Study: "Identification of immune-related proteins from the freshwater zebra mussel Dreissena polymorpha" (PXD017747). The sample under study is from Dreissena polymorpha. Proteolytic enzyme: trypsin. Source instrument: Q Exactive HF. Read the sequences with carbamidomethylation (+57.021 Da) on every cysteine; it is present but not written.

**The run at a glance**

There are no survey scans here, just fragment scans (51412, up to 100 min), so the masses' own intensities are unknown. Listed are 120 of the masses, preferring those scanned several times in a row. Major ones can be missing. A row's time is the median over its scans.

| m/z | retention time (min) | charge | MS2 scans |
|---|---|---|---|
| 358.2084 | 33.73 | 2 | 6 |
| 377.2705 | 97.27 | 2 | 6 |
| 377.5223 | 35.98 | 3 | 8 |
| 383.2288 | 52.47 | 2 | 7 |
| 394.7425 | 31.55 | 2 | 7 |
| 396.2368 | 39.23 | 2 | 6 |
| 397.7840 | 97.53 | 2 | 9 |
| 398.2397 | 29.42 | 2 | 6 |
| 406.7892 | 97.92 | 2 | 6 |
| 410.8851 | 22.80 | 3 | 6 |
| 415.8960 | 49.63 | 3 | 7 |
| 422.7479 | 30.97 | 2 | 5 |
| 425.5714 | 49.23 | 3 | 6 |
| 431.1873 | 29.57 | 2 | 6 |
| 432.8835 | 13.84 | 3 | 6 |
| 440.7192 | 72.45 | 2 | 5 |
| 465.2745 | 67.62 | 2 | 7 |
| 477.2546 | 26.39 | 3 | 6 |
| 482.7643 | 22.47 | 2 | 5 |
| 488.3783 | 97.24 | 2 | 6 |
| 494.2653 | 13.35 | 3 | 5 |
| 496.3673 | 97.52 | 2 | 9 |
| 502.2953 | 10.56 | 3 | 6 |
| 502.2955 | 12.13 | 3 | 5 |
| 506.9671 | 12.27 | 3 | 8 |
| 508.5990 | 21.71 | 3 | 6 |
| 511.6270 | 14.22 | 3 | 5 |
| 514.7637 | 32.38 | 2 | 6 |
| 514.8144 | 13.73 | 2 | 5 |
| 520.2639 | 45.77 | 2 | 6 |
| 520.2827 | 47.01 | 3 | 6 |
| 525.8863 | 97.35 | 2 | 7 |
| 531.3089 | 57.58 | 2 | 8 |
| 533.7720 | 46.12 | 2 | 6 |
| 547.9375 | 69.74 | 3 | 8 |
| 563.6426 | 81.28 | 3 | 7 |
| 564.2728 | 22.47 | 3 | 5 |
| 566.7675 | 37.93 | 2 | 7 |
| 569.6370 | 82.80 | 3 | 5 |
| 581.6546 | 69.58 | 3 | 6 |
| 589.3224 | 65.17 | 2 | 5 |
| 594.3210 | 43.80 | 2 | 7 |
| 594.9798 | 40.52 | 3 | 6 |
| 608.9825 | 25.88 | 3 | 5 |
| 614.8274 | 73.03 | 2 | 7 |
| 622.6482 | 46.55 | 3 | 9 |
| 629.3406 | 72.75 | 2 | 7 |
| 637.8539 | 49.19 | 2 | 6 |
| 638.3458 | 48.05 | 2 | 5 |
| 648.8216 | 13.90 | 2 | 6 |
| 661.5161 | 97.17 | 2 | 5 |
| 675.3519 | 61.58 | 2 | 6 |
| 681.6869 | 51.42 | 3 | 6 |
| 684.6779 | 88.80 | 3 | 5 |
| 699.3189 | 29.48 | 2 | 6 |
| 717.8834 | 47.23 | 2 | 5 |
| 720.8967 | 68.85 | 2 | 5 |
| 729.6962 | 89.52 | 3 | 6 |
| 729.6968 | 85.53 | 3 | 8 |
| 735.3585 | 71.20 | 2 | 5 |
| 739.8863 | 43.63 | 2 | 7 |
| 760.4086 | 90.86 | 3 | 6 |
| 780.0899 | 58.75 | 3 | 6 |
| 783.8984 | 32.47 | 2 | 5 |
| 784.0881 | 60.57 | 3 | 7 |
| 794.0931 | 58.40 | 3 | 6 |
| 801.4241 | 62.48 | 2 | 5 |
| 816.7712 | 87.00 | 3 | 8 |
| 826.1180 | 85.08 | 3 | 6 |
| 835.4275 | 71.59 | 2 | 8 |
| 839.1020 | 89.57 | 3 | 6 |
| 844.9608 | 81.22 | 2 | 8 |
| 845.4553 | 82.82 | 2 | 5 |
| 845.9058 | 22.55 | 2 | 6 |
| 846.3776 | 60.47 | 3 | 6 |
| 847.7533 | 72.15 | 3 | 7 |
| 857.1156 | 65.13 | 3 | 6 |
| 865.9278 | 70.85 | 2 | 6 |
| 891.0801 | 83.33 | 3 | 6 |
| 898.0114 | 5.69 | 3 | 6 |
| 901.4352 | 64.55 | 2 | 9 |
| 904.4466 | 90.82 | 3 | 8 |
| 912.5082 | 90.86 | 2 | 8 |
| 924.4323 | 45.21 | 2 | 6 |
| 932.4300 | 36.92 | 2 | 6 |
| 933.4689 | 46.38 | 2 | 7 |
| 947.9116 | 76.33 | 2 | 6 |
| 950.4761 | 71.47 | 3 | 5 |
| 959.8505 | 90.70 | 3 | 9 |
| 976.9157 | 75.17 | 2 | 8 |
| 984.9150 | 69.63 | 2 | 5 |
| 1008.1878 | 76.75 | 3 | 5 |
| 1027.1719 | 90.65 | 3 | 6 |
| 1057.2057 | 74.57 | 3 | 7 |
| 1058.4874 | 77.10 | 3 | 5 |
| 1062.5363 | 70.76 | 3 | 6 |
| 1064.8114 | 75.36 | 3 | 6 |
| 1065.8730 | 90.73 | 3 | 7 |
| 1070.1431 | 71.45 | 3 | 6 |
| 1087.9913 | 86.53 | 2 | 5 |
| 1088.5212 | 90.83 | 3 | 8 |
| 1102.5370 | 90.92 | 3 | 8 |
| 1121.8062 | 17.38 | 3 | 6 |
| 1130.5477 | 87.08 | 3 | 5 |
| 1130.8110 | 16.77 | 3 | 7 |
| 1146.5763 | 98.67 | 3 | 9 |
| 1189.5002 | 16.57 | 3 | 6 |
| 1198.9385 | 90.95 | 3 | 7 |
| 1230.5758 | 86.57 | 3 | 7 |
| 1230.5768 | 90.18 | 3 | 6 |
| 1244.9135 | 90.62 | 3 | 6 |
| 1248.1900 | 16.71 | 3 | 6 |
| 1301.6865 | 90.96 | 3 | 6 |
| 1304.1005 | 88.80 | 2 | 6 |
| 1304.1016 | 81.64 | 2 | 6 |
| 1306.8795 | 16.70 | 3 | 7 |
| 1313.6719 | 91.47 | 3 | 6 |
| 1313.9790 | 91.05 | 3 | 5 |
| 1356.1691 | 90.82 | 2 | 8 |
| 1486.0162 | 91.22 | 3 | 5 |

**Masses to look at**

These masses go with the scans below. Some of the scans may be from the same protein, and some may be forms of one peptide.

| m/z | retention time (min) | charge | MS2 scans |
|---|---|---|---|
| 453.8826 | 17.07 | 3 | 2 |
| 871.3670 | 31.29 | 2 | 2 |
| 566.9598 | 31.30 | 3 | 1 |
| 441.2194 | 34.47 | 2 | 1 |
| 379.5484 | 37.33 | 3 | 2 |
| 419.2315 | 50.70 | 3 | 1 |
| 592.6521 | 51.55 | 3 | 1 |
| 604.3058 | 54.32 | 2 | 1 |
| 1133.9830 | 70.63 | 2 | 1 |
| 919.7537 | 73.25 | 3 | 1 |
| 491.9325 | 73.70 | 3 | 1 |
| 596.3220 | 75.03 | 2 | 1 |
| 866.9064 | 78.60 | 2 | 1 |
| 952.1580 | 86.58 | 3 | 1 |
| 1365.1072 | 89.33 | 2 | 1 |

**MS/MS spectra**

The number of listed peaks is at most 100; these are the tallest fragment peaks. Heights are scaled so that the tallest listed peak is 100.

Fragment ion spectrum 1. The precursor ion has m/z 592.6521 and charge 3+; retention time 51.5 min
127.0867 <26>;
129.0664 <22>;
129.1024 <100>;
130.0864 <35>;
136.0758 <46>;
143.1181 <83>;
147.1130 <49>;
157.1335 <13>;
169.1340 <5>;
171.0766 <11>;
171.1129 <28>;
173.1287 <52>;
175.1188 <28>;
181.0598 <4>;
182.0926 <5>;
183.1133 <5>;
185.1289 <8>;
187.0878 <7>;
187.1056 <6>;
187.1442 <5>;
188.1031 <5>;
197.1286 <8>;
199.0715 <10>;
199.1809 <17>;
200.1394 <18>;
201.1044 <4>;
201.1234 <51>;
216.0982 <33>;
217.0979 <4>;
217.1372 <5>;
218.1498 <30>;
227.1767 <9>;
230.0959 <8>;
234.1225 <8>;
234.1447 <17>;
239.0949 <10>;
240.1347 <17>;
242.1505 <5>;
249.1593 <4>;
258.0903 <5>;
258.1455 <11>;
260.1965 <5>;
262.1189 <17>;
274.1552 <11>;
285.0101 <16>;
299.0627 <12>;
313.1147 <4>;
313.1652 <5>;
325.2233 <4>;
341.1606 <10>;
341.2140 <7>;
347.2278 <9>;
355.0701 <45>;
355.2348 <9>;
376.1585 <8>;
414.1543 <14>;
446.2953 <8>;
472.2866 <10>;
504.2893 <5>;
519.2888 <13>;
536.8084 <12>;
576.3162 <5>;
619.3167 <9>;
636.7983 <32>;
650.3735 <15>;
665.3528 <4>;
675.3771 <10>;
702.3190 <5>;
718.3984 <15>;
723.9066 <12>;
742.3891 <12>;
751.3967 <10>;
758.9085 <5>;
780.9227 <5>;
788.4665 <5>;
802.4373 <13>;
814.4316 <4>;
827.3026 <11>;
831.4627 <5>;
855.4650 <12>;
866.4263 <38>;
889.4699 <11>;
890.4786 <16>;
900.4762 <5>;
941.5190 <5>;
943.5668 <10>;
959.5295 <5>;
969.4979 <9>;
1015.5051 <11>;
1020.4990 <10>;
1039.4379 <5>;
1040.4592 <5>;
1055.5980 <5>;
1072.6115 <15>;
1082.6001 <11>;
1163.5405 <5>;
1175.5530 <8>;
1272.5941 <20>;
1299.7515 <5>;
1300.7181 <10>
Call: TNNFNIESLRGQAIAK
ID confidence: 90%
Marked peaks:
ion	m/z
y1-H2O	129.10
y2-NH3	201.12
y1	147.11
y1-NH3	130.09
b2	216.10
y2	218.15
y2-H2O	200.14
y12++	650.37
y10	1072.61
y10++	536.81
y13++	723.91
y9++	472.29
y9	943.57
b2-NH3	199.07
internal NNF	376.16
y12	1299.75
y14++	780.92
a2	188.10
b3-NH3	313.11

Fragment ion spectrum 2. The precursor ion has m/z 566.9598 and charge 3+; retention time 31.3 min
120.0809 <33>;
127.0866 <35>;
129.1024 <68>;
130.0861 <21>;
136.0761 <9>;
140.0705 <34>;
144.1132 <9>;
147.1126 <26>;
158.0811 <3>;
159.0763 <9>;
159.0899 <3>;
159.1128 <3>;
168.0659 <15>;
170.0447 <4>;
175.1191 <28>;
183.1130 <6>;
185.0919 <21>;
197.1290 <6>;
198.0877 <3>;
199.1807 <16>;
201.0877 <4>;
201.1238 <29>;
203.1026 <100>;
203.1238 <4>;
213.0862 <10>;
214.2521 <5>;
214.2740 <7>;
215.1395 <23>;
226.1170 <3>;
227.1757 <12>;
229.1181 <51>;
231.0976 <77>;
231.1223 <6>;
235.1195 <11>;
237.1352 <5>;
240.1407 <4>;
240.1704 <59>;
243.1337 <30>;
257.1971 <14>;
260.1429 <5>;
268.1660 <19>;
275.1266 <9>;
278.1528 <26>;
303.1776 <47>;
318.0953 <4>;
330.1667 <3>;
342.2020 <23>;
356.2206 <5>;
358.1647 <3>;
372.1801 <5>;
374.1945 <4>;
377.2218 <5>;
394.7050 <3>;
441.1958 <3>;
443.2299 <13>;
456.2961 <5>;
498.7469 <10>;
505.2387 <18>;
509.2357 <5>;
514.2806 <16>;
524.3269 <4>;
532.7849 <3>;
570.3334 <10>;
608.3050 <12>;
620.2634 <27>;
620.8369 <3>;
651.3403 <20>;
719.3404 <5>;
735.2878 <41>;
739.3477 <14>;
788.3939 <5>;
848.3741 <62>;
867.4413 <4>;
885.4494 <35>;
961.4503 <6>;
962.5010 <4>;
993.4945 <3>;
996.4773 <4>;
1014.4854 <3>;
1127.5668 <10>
Call: TEVELLEPHHHVMK
ID confidence: 99%
Marked peaks:
ion	m/z
a2	203.10
b2	231.10
y1-H2O	129.10
y7	885.45
y1	147.11
y2	278.15
internal VEL	342.20
y1-NH3	130.09
y5	651.34
y4	514.28
internal PHHHVM	739.35
y7++	443.23
internal PHHHV	608.31
y8-H2O++	498.75
y9	1127.57
b2-H2O	213.09
internal PHHH	509.24
y3	377.22
internal ELL	356.22
y6	788.39
y2-H2O	260.14
internal PHH	372.18
internal HHV	374.19
y8-H2O	996.48
y8	1014.49
b4-H2O	441.20
y10++	620.84
b3	330.17
y6++	394.71

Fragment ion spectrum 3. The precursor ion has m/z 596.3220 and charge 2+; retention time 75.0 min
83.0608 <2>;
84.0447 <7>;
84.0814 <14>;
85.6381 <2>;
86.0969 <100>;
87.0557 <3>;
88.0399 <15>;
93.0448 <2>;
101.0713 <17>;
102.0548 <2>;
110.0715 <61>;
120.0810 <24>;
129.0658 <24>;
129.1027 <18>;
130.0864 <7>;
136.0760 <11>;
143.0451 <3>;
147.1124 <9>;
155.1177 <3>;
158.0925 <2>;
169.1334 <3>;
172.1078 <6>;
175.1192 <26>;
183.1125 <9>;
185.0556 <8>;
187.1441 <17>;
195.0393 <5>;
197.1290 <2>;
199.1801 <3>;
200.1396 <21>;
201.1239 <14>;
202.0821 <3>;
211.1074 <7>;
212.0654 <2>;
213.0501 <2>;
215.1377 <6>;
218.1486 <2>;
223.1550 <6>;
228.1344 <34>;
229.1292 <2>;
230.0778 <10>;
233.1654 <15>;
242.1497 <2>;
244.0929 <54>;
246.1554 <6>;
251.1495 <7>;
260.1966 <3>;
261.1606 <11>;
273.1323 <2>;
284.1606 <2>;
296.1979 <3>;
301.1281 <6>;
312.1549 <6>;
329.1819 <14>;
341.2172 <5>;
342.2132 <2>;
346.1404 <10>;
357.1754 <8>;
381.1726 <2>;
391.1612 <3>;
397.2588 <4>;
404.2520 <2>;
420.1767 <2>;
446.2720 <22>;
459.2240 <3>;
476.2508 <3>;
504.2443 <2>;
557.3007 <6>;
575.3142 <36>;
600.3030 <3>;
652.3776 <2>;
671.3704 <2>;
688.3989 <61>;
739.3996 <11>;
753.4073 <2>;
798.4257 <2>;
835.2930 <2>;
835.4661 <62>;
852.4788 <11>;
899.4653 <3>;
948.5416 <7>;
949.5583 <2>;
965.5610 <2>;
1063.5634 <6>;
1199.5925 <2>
Call: GADLFIESLAR
ID confidence: 99%
Marked peaks:
ion	m/z
imm(L/I)	86.10
y7	835.47
y6	688.40
b3	244.09
y5	575.31
y1	175.12
imm(F)	120.08
b2	129.07
y4	446.27
a2	101.07
imm(D)	88.04
internal LF-CO	233.17
internal SL	201.12
a4	329.18
internal LF	261.16
internal SL-H2O	183.11
b4	357.18
y8	948.54
imm(E-H2O)	84.04
y2	246.16
y5-H2O	557.30
a5	476.25
y1-NH3	158.09
b5	504.24
y6-NH3	671.37
imm(E)	102.05
y2-NH3	229.13
y3-NH3	342.21

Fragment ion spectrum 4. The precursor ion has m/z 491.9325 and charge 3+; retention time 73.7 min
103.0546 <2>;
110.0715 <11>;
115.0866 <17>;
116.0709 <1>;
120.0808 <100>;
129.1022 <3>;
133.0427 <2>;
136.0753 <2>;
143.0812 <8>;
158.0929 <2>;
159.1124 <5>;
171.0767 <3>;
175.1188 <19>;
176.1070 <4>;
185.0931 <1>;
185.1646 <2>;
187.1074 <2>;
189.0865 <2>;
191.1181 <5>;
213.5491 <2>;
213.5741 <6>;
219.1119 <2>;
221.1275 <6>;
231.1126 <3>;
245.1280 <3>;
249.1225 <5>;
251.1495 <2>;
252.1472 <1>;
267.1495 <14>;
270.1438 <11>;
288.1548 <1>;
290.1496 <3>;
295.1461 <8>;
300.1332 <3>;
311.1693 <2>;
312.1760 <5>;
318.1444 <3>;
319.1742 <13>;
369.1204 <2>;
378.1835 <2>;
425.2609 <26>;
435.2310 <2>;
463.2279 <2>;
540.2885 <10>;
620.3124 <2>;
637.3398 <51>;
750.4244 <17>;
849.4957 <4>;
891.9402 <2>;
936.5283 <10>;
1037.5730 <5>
Call: AAFFTSVLPDLHR
ID confidence: 99%
Marked peaks:
ion	m/z
imm(F)	120.08
y5	637.34
y3	425.26
y1	175.12
a2	115.09
y6	750.42
internal FF-CO	267.15
y5++	319.17
internal TSV-H2O	270.14
imm(H)	110.07
y4	540.29
y8	936.53
b2	143.08
internal FF	295.15
internal FT-CO	221.13
y2	312.18
internal SV-CO	159.11
y9	1037.57
internal AF-CO	191.12
internal FT	249.12
y7	849.50
internal TS-H2O	171.08
b3	290.15
internal FT-H2O	231.11
internal SV	187.11
y5-NH3	620.31
internal LH	251.15
internal PDLH	463.23
internal AF	219.11
internal TS	189.09
y1-NH3	158.09
internal TSV	288.15

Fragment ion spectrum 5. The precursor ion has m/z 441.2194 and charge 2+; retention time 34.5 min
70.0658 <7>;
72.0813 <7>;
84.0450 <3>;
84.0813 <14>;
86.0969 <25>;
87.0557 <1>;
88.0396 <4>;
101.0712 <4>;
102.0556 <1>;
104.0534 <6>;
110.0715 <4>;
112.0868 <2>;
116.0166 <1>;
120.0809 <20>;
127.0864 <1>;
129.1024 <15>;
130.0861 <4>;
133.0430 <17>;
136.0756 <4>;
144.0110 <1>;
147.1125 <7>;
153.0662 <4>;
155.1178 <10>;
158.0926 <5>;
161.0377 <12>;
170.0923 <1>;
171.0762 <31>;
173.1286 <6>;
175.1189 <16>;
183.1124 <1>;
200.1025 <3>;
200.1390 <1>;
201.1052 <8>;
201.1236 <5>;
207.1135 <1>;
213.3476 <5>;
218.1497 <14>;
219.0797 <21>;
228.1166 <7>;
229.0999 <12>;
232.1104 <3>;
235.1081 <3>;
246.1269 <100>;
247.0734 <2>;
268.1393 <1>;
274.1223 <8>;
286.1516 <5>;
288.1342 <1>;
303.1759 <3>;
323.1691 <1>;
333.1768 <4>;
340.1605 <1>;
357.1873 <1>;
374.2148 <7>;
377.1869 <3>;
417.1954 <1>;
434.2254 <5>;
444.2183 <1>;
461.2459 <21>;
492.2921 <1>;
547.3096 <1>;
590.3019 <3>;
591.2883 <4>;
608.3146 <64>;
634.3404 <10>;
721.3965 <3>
Call: CIFSAQR
ID confidence: 99%
Marked peaks:
ion	m/z
a2	246.13
y5	608.31
imm(L/I)	86.10
y4	461.25
imm(F)	120.08
a1	133.04
y1	175.12
b2	274.12
y3	374.21
y2-NH3	286.15
y1-NH3	158.09
y5-NH3	591.29
imm(Q)	101.07
y5-H2O	590.30
y6	721.40
imm(Q-NH3)	84.05
y2	303.18
internal AQ	200.10
internal FS	235.11
imm(R-NH3)	112.09
y4-NH3	444.22
y3-NH3	357.19
internal FS-CO	207.11

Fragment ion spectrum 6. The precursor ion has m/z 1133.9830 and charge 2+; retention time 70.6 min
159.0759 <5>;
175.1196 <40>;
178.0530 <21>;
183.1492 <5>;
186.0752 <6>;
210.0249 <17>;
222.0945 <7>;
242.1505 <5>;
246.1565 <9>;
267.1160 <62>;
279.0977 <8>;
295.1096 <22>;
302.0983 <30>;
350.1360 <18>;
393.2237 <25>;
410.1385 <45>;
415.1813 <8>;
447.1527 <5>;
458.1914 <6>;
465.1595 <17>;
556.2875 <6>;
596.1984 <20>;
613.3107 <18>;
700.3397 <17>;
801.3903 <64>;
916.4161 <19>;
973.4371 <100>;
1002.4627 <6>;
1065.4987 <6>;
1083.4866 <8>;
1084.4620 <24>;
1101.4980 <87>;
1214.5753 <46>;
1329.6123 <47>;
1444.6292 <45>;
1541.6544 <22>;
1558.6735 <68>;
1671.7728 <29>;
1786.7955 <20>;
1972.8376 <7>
Call: MYDADLNDDIQGDTSGYFAR
ID confidence: 99%
Marked peaks:
ion	m/z
y9	973.44
y10	1101.50
y14	1558.67
y7	801.39
a2	267.12
y12	1329.61
y11	1214.58
b3	410.14
y13	1444.63
y1	175.12
internal DAD	302.10
y15	1671.77
y3	393.22
y10-NH3	1084.46
y14-NH3	1541.65
b2	295.11
b5	596.20
y16	1786.80
y8	916.42
y5	613.31
internal YDA	350.14
internal YDAD	465.16
y6	700.34
y2	246.16
internal YD	279.10
internal DADL	415.18
y10-H2O	1083.49
y18	1972.84
y4	556.29
internal DLND	458.19
internal IQ	242.15

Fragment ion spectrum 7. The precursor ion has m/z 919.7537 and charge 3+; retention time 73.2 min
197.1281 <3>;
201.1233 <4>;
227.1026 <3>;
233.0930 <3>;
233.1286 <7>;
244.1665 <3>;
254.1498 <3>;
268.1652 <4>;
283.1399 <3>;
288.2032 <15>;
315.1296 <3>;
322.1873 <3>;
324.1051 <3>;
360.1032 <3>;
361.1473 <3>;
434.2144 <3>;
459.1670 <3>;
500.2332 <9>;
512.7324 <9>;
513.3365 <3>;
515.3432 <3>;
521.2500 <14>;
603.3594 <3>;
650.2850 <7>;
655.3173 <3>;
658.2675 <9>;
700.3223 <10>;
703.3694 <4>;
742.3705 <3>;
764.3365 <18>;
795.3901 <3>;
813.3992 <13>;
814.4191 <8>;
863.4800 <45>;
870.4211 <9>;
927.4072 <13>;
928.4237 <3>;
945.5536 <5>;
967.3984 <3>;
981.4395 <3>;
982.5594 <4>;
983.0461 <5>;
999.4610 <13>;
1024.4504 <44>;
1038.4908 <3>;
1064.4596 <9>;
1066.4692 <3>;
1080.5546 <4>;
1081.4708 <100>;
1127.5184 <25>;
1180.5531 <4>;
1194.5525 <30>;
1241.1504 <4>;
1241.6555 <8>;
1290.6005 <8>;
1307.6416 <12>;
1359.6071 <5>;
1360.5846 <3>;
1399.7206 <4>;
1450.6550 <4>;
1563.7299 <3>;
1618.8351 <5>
Call: APVSTDELGEQYCLIGPYNESCVR
ID confidence: 99%
Marked peaks:
ion	m/z
y9	1081.47
y8	1024.45
y10	1194.55
b11	1127.52
y6	764.34
y4	521.25
b10	999.46
b8	813.40
y7	927.41
y11	1307.64
b7	700.32
b9	870.42
y8++	512.73
y9-NH3	1064.46
internal PVSTD	500.23
b12	1290.60
y5	650.29
y12-NH3	1450.66
b3	268.17
b8-H2O	795.39
b10-H2O	981.44
internal GEQ	315.13
internal PV	197.13
y3	434.21

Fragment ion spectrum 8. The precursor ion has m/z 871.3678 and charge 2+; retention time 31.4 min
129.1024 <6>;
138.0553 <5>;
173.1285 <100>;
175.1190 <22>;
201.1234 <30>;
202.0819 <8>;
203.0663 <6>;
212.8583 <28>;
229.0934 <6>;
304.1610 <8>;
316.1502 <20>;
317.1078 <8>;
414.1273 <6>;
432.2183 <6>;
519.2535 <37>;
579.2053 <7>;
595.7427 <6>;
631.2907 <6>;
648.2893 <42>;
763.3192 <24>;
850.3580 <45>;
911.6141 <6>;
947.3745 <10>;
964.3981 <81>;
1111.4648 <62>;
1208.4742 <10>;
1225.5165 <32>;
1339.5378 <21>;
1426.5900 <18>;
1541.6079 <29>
Call: SIDSNNFNSDESQER
ID confidence: 99%
Marked peaks:
ion	m/z
a2	173.13
y8	964.40
y9	1111.46
y7	850.36
y5	648.29
y4	519.25
y10	1225.52
b2	201.12
y13	1541.61
y6	763.32
y1	175.12
y11	1339.54
b3	316.15
y12	1426.59
y10-NH3	1208.47
y8-NH3	947.37
y2	304.16
internal DSN	317.11
internal SN	202.08
internal DS	203.07
y3	432.22
internal NN	229.09

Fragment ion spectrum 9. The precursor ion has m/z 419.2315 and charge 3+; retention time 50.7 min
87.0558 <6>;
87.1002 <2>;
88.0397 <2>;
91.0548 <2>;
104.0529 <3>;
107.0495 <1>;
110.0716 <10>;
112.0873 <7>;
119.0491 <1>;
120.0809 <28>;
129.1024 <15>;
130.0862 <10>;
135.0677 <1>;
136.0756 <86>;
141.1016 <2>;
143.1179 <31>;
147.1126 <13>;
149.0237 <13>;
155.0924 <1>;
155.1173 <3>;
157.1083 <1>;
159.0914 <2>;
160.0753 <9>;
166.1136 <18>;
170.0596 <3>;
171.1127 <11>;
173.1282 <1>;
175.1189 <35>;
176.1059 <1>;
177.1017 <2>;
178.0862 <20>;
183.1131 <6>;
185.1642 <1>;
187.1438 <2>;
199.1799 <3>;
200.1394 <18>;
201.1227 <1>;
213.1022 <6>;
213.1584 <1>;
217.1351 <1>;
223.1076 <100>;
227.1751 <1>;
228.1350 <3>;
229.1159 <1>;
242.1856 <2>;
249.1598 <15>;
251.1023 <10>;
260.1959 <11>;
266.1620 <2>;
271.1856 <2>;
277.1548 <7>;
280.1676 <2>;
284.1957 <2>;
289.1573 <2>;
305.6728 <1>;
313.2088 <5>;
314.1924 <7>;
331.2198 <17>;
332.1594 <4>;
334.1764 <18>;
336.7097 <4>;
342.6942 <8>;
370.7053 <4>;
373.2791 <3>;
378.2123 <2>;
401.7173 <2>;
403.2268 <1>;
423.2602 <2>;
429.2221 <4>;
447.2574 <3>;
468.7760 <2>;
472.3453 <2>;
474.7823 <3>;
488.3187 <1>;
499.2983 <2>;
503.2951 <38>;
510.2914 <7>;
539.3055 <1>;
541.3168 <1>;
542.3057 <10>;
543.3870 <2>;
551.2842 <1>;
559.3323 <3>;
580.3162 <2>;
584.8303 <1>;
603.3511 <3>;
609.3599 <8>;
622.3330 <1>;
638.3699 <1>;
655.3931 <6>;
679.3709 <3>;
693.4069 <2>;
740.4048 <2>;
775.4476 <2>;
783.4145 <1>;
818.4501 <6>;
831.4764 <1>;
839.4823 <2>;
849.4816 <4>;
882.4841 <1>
Call: SYGIYIIDRR
ID confidence: 99%
Marked peaks:
ion	m/z
a2	223.11
imm(Y)	136.08
y8++	503.30
y1	175.12
internal GI-CO	143.12
y2++	166.11
internal YGI	334.18
y2	331.22
internal IY-CO	249.16
internal GI	171.11
y4-NH3	542.31
b2	251.10
imm(R-NH3)	112.09
y2-NH3	314.19
internal IY	277.15
y6-NH3	818.45
y5-NH3	655.39
y2-H2O	313.21
y5++	336.71
y3-NH3	429.22
internal II-CO	199.18
y7++	474.78
internal GIYI	447.26
y4	559.33
imm(D)	88.04
y4++	280.17
y4-H2O	541.32
internal ID-CO	201.12
y1-H2O	157.11
y9++	584.83
internal II	227.18
internal ID	229.12
Probably mixed in: HKLEGFAVLLK (3+), giving y1 147.11, y2 260.20, b2 266.16, y3 373.28, y4 472.35, y5 543.39, b7 783.41, b8 882.48

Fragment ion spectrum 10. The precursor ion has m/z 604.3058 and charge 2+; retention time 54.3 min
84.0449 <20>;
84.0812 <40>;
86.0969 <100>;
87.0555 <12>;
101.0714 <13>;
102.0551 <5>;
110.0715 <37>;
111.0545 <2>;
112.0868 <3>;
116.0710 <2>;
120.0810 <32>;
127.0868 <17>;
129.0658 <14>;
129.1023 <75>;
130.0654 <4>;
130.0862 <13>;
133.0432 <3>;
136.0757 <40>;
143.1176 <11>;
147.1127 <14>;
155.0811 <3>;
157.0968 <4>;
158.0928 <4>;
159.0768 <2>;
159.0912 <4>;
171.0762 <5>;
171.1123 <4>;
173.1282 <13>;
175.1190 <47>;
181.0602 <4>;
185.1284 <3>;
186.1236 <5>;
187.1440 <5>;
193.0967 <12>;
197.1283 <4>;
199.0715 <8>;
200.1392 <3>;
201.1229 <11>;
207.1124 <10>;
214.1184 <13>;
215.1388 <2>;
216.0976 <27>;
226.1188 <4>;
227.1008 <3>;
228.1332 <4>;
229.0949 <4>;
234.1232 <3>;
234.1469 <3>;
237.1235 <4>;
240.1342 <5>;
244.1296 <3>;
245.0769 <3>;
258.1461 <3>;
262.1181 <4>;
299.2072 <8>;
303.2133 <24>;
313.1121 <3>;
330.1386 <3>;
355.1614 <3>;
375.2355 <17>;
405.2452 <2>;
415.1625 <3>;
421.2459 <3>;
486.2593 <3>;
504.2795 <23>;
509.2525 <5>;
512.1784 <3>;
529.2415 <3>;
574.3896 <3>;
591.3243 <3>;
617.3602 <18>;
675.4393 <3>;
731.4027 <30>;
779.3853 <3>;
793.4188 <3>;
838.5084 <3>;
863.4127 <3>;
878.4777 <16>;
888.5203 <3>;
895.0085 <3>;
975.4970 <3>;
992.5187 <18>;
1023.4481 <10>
Relative to scan 1, the neutral mass is about 568.34 Da lighter. Shared peaks include scan 1's b2. Moved by the same mass: scan 1's y9 to 375.24 (y3 here), y10 to 504.28 (y4 here), y12 to 731.40 (y6 here).
Call: TNNFNIESLR
ID confidence: 99%
Marked peaks:
ion	m/z
imm(L/I)	86.10
y1	175.12
imm(F)	120.08
y6	731.40
b2	216.10
y4	504.28
imm(E-H2O)	84.04
y8	992.52
y5	617.36
y3	375.24
y7	878.48
imm(N)	87.06
b2-NH3	199.07
imm(E)	102.06
y1-NH3	158.09
b3	330.14
y4-H2O	486.26
imm(R-NH3)	112.09
y8-NH3	975.50
b3-NH3	313.11

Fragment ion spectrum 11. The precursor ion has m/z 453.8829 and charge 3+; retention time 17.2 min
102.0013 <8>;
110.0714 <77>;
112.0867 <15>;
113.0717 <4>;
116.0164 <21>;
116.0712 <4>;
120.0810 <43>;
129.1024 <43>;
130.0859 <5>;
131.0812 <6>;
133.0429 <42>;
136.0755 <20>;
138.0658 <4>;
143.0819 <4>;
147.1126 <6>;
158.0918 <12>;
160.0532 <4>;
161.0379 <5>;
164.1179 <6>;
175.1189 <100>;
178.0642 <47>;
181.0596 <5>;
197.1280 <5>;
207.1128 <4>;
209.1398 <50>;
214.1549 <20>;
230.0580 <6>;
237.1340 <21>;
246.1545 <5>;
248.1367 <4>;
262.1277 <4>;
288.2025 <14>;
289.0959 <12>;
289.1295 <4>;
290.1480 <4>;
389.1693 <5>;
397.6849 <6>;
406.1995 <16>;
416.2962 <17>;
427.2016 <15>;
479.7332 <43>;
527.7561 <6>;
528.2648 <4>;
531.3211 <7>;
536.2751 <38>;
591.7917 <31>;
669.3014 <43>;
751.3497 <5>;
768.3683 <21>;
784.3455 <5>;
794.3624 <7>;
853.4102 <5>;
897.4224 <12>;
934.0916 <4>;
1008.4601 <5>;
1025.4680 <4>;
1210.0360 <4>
Call: CQLFNNRHDR
ID confidence: 99%
Marked peaks:
ion	m/z
y1	175.12
imm(H)	110.07
imm(F)	120.08
y7++	479.73
a1	133.04
y8++	536.28
y9-NH3++	591.79
y6++	406.20
imm(R-NH3)	112.09
y3	427.20
b2	289.10
y1-NH3	158.09
y6-NH3	794.36
y6-NH3++	397.68
y2	290.15

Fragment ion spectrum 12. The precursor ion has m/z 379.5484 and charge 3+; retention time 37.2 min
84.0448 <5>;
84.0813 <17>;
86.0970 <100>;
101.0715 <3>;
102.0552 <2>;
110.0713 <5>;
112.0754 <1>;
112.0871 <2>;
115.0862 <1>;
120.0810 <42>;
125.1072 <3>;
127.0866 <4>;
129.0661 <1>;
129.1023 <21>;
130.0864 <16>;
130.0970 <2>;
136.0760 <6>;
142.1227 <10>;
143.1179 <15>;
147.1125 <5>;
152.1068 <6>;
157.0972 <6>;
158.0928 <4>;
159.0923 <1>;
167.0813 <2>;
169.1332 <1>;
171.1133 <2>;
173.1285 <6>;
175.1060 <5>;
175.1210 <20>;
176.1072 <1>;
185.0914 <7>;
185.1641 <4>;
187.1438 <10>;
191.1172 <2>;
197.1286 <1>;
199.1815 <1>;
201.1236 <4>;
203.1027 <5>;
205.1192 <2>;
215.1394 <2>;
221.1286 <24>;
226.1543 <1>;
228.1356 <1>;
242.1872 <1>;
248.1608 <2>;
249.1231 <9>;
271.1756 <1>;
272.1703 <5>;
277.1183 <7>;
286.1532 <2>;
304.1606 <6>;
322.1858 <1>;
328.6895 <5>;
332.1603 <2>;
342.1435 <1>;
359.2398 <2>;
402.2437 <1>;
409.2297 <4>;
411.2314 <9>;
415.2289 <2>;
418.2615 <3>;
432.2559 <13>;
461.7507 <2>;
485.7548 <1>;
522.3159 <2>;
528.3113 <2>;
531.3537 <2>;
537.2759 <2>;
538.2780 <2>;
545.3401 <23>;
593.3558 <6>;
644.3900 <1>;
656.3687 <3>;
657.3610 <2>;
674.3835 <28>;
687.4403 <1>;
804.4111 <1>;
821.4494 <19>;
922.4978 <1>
Call: TITFGTIDLR
ID confidence: 90%
Marked peaks:
ion	m/z
imm(L/I)	86.10
imm(F)	120.08
y6	674.38
internal TF-CO	221.13
y1	175.12
y7	821.45
a2	187.14
internal TF	249.12
y7++	411.23
y6-H2O++	328.69
y1-NH3	158.09
y6-H2O	656.37
b2	215.14
y8++	461.75
imm(R-NH3)	112.09
y6-NH3	657.36
y8	922.50
y2-NH3	271.18
y7-NH3	804.41
b2-H2O	197.13

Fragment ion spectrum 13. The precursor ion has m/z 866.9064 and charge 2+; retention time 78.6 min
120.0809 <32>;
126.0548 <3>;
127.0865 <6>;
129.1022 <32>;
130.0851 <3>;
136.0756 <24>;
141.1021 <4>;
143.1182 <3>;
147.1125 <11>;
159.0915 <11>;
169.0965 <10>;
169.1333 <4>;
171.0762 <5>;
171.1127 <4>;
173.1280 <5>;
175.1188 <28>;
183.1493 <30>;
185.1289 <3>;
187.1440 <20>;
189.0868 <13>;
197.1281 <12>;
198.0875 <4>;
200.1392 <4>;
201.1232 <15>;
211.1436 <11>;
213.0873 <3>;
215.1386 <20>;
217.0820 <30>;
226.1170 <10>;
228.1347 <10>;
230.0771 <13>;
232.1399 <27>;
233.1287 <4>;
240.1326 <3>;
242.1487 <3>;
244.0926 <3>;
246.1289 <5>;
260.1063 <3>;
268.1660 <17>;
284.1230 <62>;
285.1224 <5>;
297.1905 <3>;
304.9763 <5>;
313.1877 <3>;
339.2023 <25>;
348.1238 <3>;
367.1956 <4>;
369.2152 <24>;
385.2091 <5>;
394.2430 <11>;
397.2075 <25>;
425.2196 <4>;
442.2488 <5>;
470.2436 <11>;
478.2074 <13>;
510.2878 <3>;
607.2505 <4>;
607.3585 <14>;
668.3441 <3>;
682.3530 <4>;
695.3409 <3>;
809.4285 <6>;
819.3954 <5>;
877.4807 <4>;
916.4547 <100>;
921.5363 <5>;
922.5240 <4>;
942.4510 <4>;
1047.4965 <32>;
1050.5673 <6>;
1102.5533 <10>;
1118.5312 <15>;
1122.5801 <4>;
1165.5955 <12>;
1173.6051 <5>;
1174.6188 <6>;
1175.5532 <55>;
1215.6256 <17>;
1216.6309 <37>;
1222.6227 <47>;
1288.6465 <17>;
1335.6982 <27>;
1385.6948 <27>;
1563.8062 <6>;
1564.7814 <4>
Call: SEMPLGAMPVLEMDGR
ID confidence: 99%
Marked peaks:
ion	m/z
y8	916.45
y11	1175.55
y9	1047.50
b2	217.08
y1	175.12
y2	232.14
y13	1385.69
internal PLGA	339.20
internal PLG	268.17
y12	1288.65
y10	1118.53
y4	478.21
a2	189.09
internal PLGAM	470.24
y7	819.40
y5	607.25
internal GAM	260.11
internal LGA	242.15
b3	348.12

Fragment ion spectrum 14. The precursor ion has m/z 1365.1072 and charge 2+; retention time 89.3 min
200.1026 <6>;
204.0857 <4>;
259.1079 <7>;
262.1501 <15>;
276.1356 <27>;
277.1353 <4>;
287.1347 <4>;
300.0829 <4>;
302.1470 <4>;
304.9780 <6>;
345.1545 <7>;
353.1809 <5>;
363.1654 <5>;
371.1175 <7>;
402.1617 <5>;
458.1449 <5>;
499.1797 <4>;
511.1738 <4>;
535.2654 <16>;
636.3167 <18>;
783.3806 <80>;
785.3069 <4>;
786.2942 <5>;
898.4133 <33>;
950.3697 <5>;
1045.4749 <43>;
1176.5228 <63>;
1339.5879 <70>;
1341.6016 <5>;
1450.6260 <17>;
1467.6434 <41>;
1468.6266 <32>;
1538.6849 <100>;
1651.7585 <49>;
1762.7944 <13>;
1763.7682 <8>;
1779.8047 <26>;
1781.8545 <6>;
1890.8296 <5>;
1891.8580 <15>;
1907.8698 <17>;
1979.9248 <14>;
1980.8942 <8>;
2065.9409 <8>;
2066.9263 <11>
Call: FQSADDSAQQLAQYMFDFTCLSR
ID confidence: 99%
Marked peaks:
ion	m/z
y12	1538.68
y6	783.38
y10	1339.59
y9	1176.52
y13	1651.76
y8	1045.47
y11	1467.64
y7	898.41
b2	276.14
y14	1779.80
y5	636.32
y11-NH3	1450.63
y15	1907.87
y4	535.27
y2	262.15
y14-NH3	1762.79
y17	2065.94
b3-H2O	345.15
b2-NH3	259.11
internal AQ	200.10
b3	363.17
internal QSAD	402.16
y15-NH3	1890.83
b9	950.37
internal QSA	287.13

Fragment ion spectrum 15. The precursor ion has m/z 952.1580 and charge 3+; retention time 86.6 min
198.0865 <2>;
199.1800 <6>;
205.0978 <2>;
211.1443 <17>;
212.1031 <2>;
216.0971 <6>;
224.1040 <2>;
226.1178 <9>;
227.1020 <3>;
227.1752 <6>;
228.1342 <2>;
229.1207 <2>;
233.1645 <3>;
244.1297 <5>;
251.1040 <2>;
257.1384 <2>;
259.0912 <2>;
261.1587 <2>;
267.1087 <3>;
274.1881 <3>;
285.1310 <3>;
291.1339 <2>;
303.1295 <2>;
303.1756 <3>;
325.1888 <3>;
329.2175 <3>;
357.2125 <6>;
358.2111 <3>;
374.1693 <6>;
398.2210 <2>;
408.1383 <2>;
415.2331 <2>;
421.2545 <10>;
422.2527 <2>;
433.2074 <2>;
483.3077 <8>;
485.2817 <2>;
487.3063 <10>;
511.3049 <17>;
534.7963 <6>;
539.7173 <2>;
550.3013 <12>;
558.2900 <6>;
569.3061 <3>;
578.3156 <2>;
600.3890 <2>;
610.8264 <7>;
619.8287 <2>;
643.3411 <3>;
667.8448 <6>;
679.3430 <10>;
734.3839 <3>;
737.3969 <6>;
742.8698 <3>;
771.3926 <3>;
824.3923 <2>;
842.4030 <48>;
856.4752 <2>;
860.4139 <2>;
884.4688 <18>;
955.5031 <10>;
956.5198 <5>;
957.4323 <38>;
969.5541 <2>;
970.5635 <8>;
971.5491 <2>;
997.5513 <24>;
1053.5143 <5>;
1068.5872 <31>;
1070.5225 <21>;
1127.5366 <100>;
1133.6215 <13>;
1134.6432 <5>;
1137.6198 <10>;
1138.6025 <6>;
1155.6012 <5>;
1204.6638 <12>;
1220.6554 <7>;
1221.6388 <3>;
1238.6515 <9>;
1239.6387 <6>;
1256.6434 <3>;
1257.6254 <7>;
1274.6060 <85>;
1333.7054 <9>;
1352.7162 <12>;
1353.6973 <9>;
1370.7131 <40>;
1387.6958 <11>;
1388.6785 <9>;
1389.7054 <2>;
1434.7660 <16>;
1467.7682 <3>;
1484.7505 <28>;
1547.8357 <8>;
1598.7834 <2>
Call: IIFHPEFLASTNPLFGLDYEEFVR
ID confidence: 99%
Marked peaks:
ion	m/z
y9	1127.54
y10	1274.61
y6	842.40
b12	1370.71
y7	957.43
b9	1068.59
y12	1484.75
b8	997.55
y8	1070.52
b7	884.47
internal PL	211.14
b4	511.30
y4	550.30
b12-H2O	1352.72
y11	1387.70
y5	679.34
b10-H2O	1137.62
y3	421.25
b12-NH3	1353.70
b11-H2O	1238.65
a4	483.31
b2	227.18
internal PEFLA	558.29
internal PEF	374.17
b6	737.40
a2	199.18
internal TN	216.10
b9++	534.80
internal PLFGLD	643.34
y12++	742.87
b13++	734.38
b10-H2O++	569.31
y2	274.19
internal NPL	325.19
internal PE	227.10
internal PLF	358.21
internal IF-CO	233.16
b13	1467.77
b10++	578.32
a7	856.48
internal IFH	398.22
internal PLFG	415.23
internal TN-H2O	198.09
internal FGLD	433.21
y13	1598.78
a8	969.55
b11-H2O++	619.83
internal NP	212.10
y6-H2O	824.39
internal STN	303.13
internal EE	259.09
internal LD	229.12
internal DYE	408.14
internal IF	261.16
internal FG	205.10

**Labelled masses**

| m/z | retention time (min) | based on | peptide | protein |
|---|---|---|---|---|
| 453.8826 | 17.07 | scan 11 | CQLFNNRHDR | Glycogen [starch] synthase (A0A9D4N0R5) |
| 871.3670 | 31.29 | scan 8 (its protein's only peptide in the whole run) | SIDSNNFNSDESQER | ADP-ribosylation factor-like protein 6-interacting protein 1 (A0A9D4MCL1) (rests on one peptide) |
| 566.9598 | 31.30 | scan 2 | TEVELLEPHHHVMK | Glycogen [starch] synthase (A0A9D4N0R5) |
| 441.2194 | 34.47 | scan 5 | CIFSAQR | Glycogen [starch] synthase (A0A9D4N0R5) |
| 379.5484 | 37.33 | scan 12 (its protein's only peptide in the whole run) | TITFGTIDLR | Uncharacterized protein (A0A9D4MMN9) (rests on one peptide) |
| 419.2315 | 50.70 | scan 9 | SYGIYIIDRR | Glycogen [starch] synthase (A0A9D4N0R5) |
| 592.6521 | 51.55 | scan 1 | TNNFNIESLRGQAIAK | Glycogen [starch] synthase (A0A9D4N0R5) |
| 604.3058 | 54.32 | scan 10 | TNNFNIESLR | Glycogen [starch] synthase (A0A9D4N0R5) |
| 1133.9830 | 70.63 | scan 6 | MYDADLNDDIQGDTSGYFAR | Annexin (A0A9D4EHH8) |
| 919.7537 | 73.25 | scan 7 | APVSTDELGEQYCLIGPYNESCVR | Glycogen [starch] synthase (A0A9D4N0R5) |
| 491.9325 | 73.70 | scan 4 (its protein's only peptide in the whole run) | AAFFTSVLPDLHR | Uncharacterized protein (A0A9D4LFL3) (rests on one peptide) |
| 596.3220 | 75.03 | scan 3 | GADLFIESLAR | Glycogen [starch] synthase (A0A9D4N0R5) |
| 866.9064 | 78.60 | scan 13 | SEMPLGAMPVLEMDGR | Glutathione S-transferase (A0A9D4MPN1) |
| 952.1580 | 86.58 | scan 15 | IIFHPEFLASTNPLFGLDYEEFVR | Glycogen [starch] synthase (A0A9D4N0R5) |
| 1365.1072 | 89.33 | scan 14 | FQSADDSAQQLAQYMFDFTCLSR | Glycogen [starch] synthase (A0A9D4N0R5) |

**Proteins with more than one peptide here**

- Scans 1, 2, 3, 5, 7, 9, 10, 11, 14 and 15: 10 peptides of Glycogen [starch] synthase (DPMN_010027, A0A9D4N0R5). These scans cover residues 11-48, 298-308, 332-347, 391-397, 423-432, 435-458 and 507-539 of its 636 residues.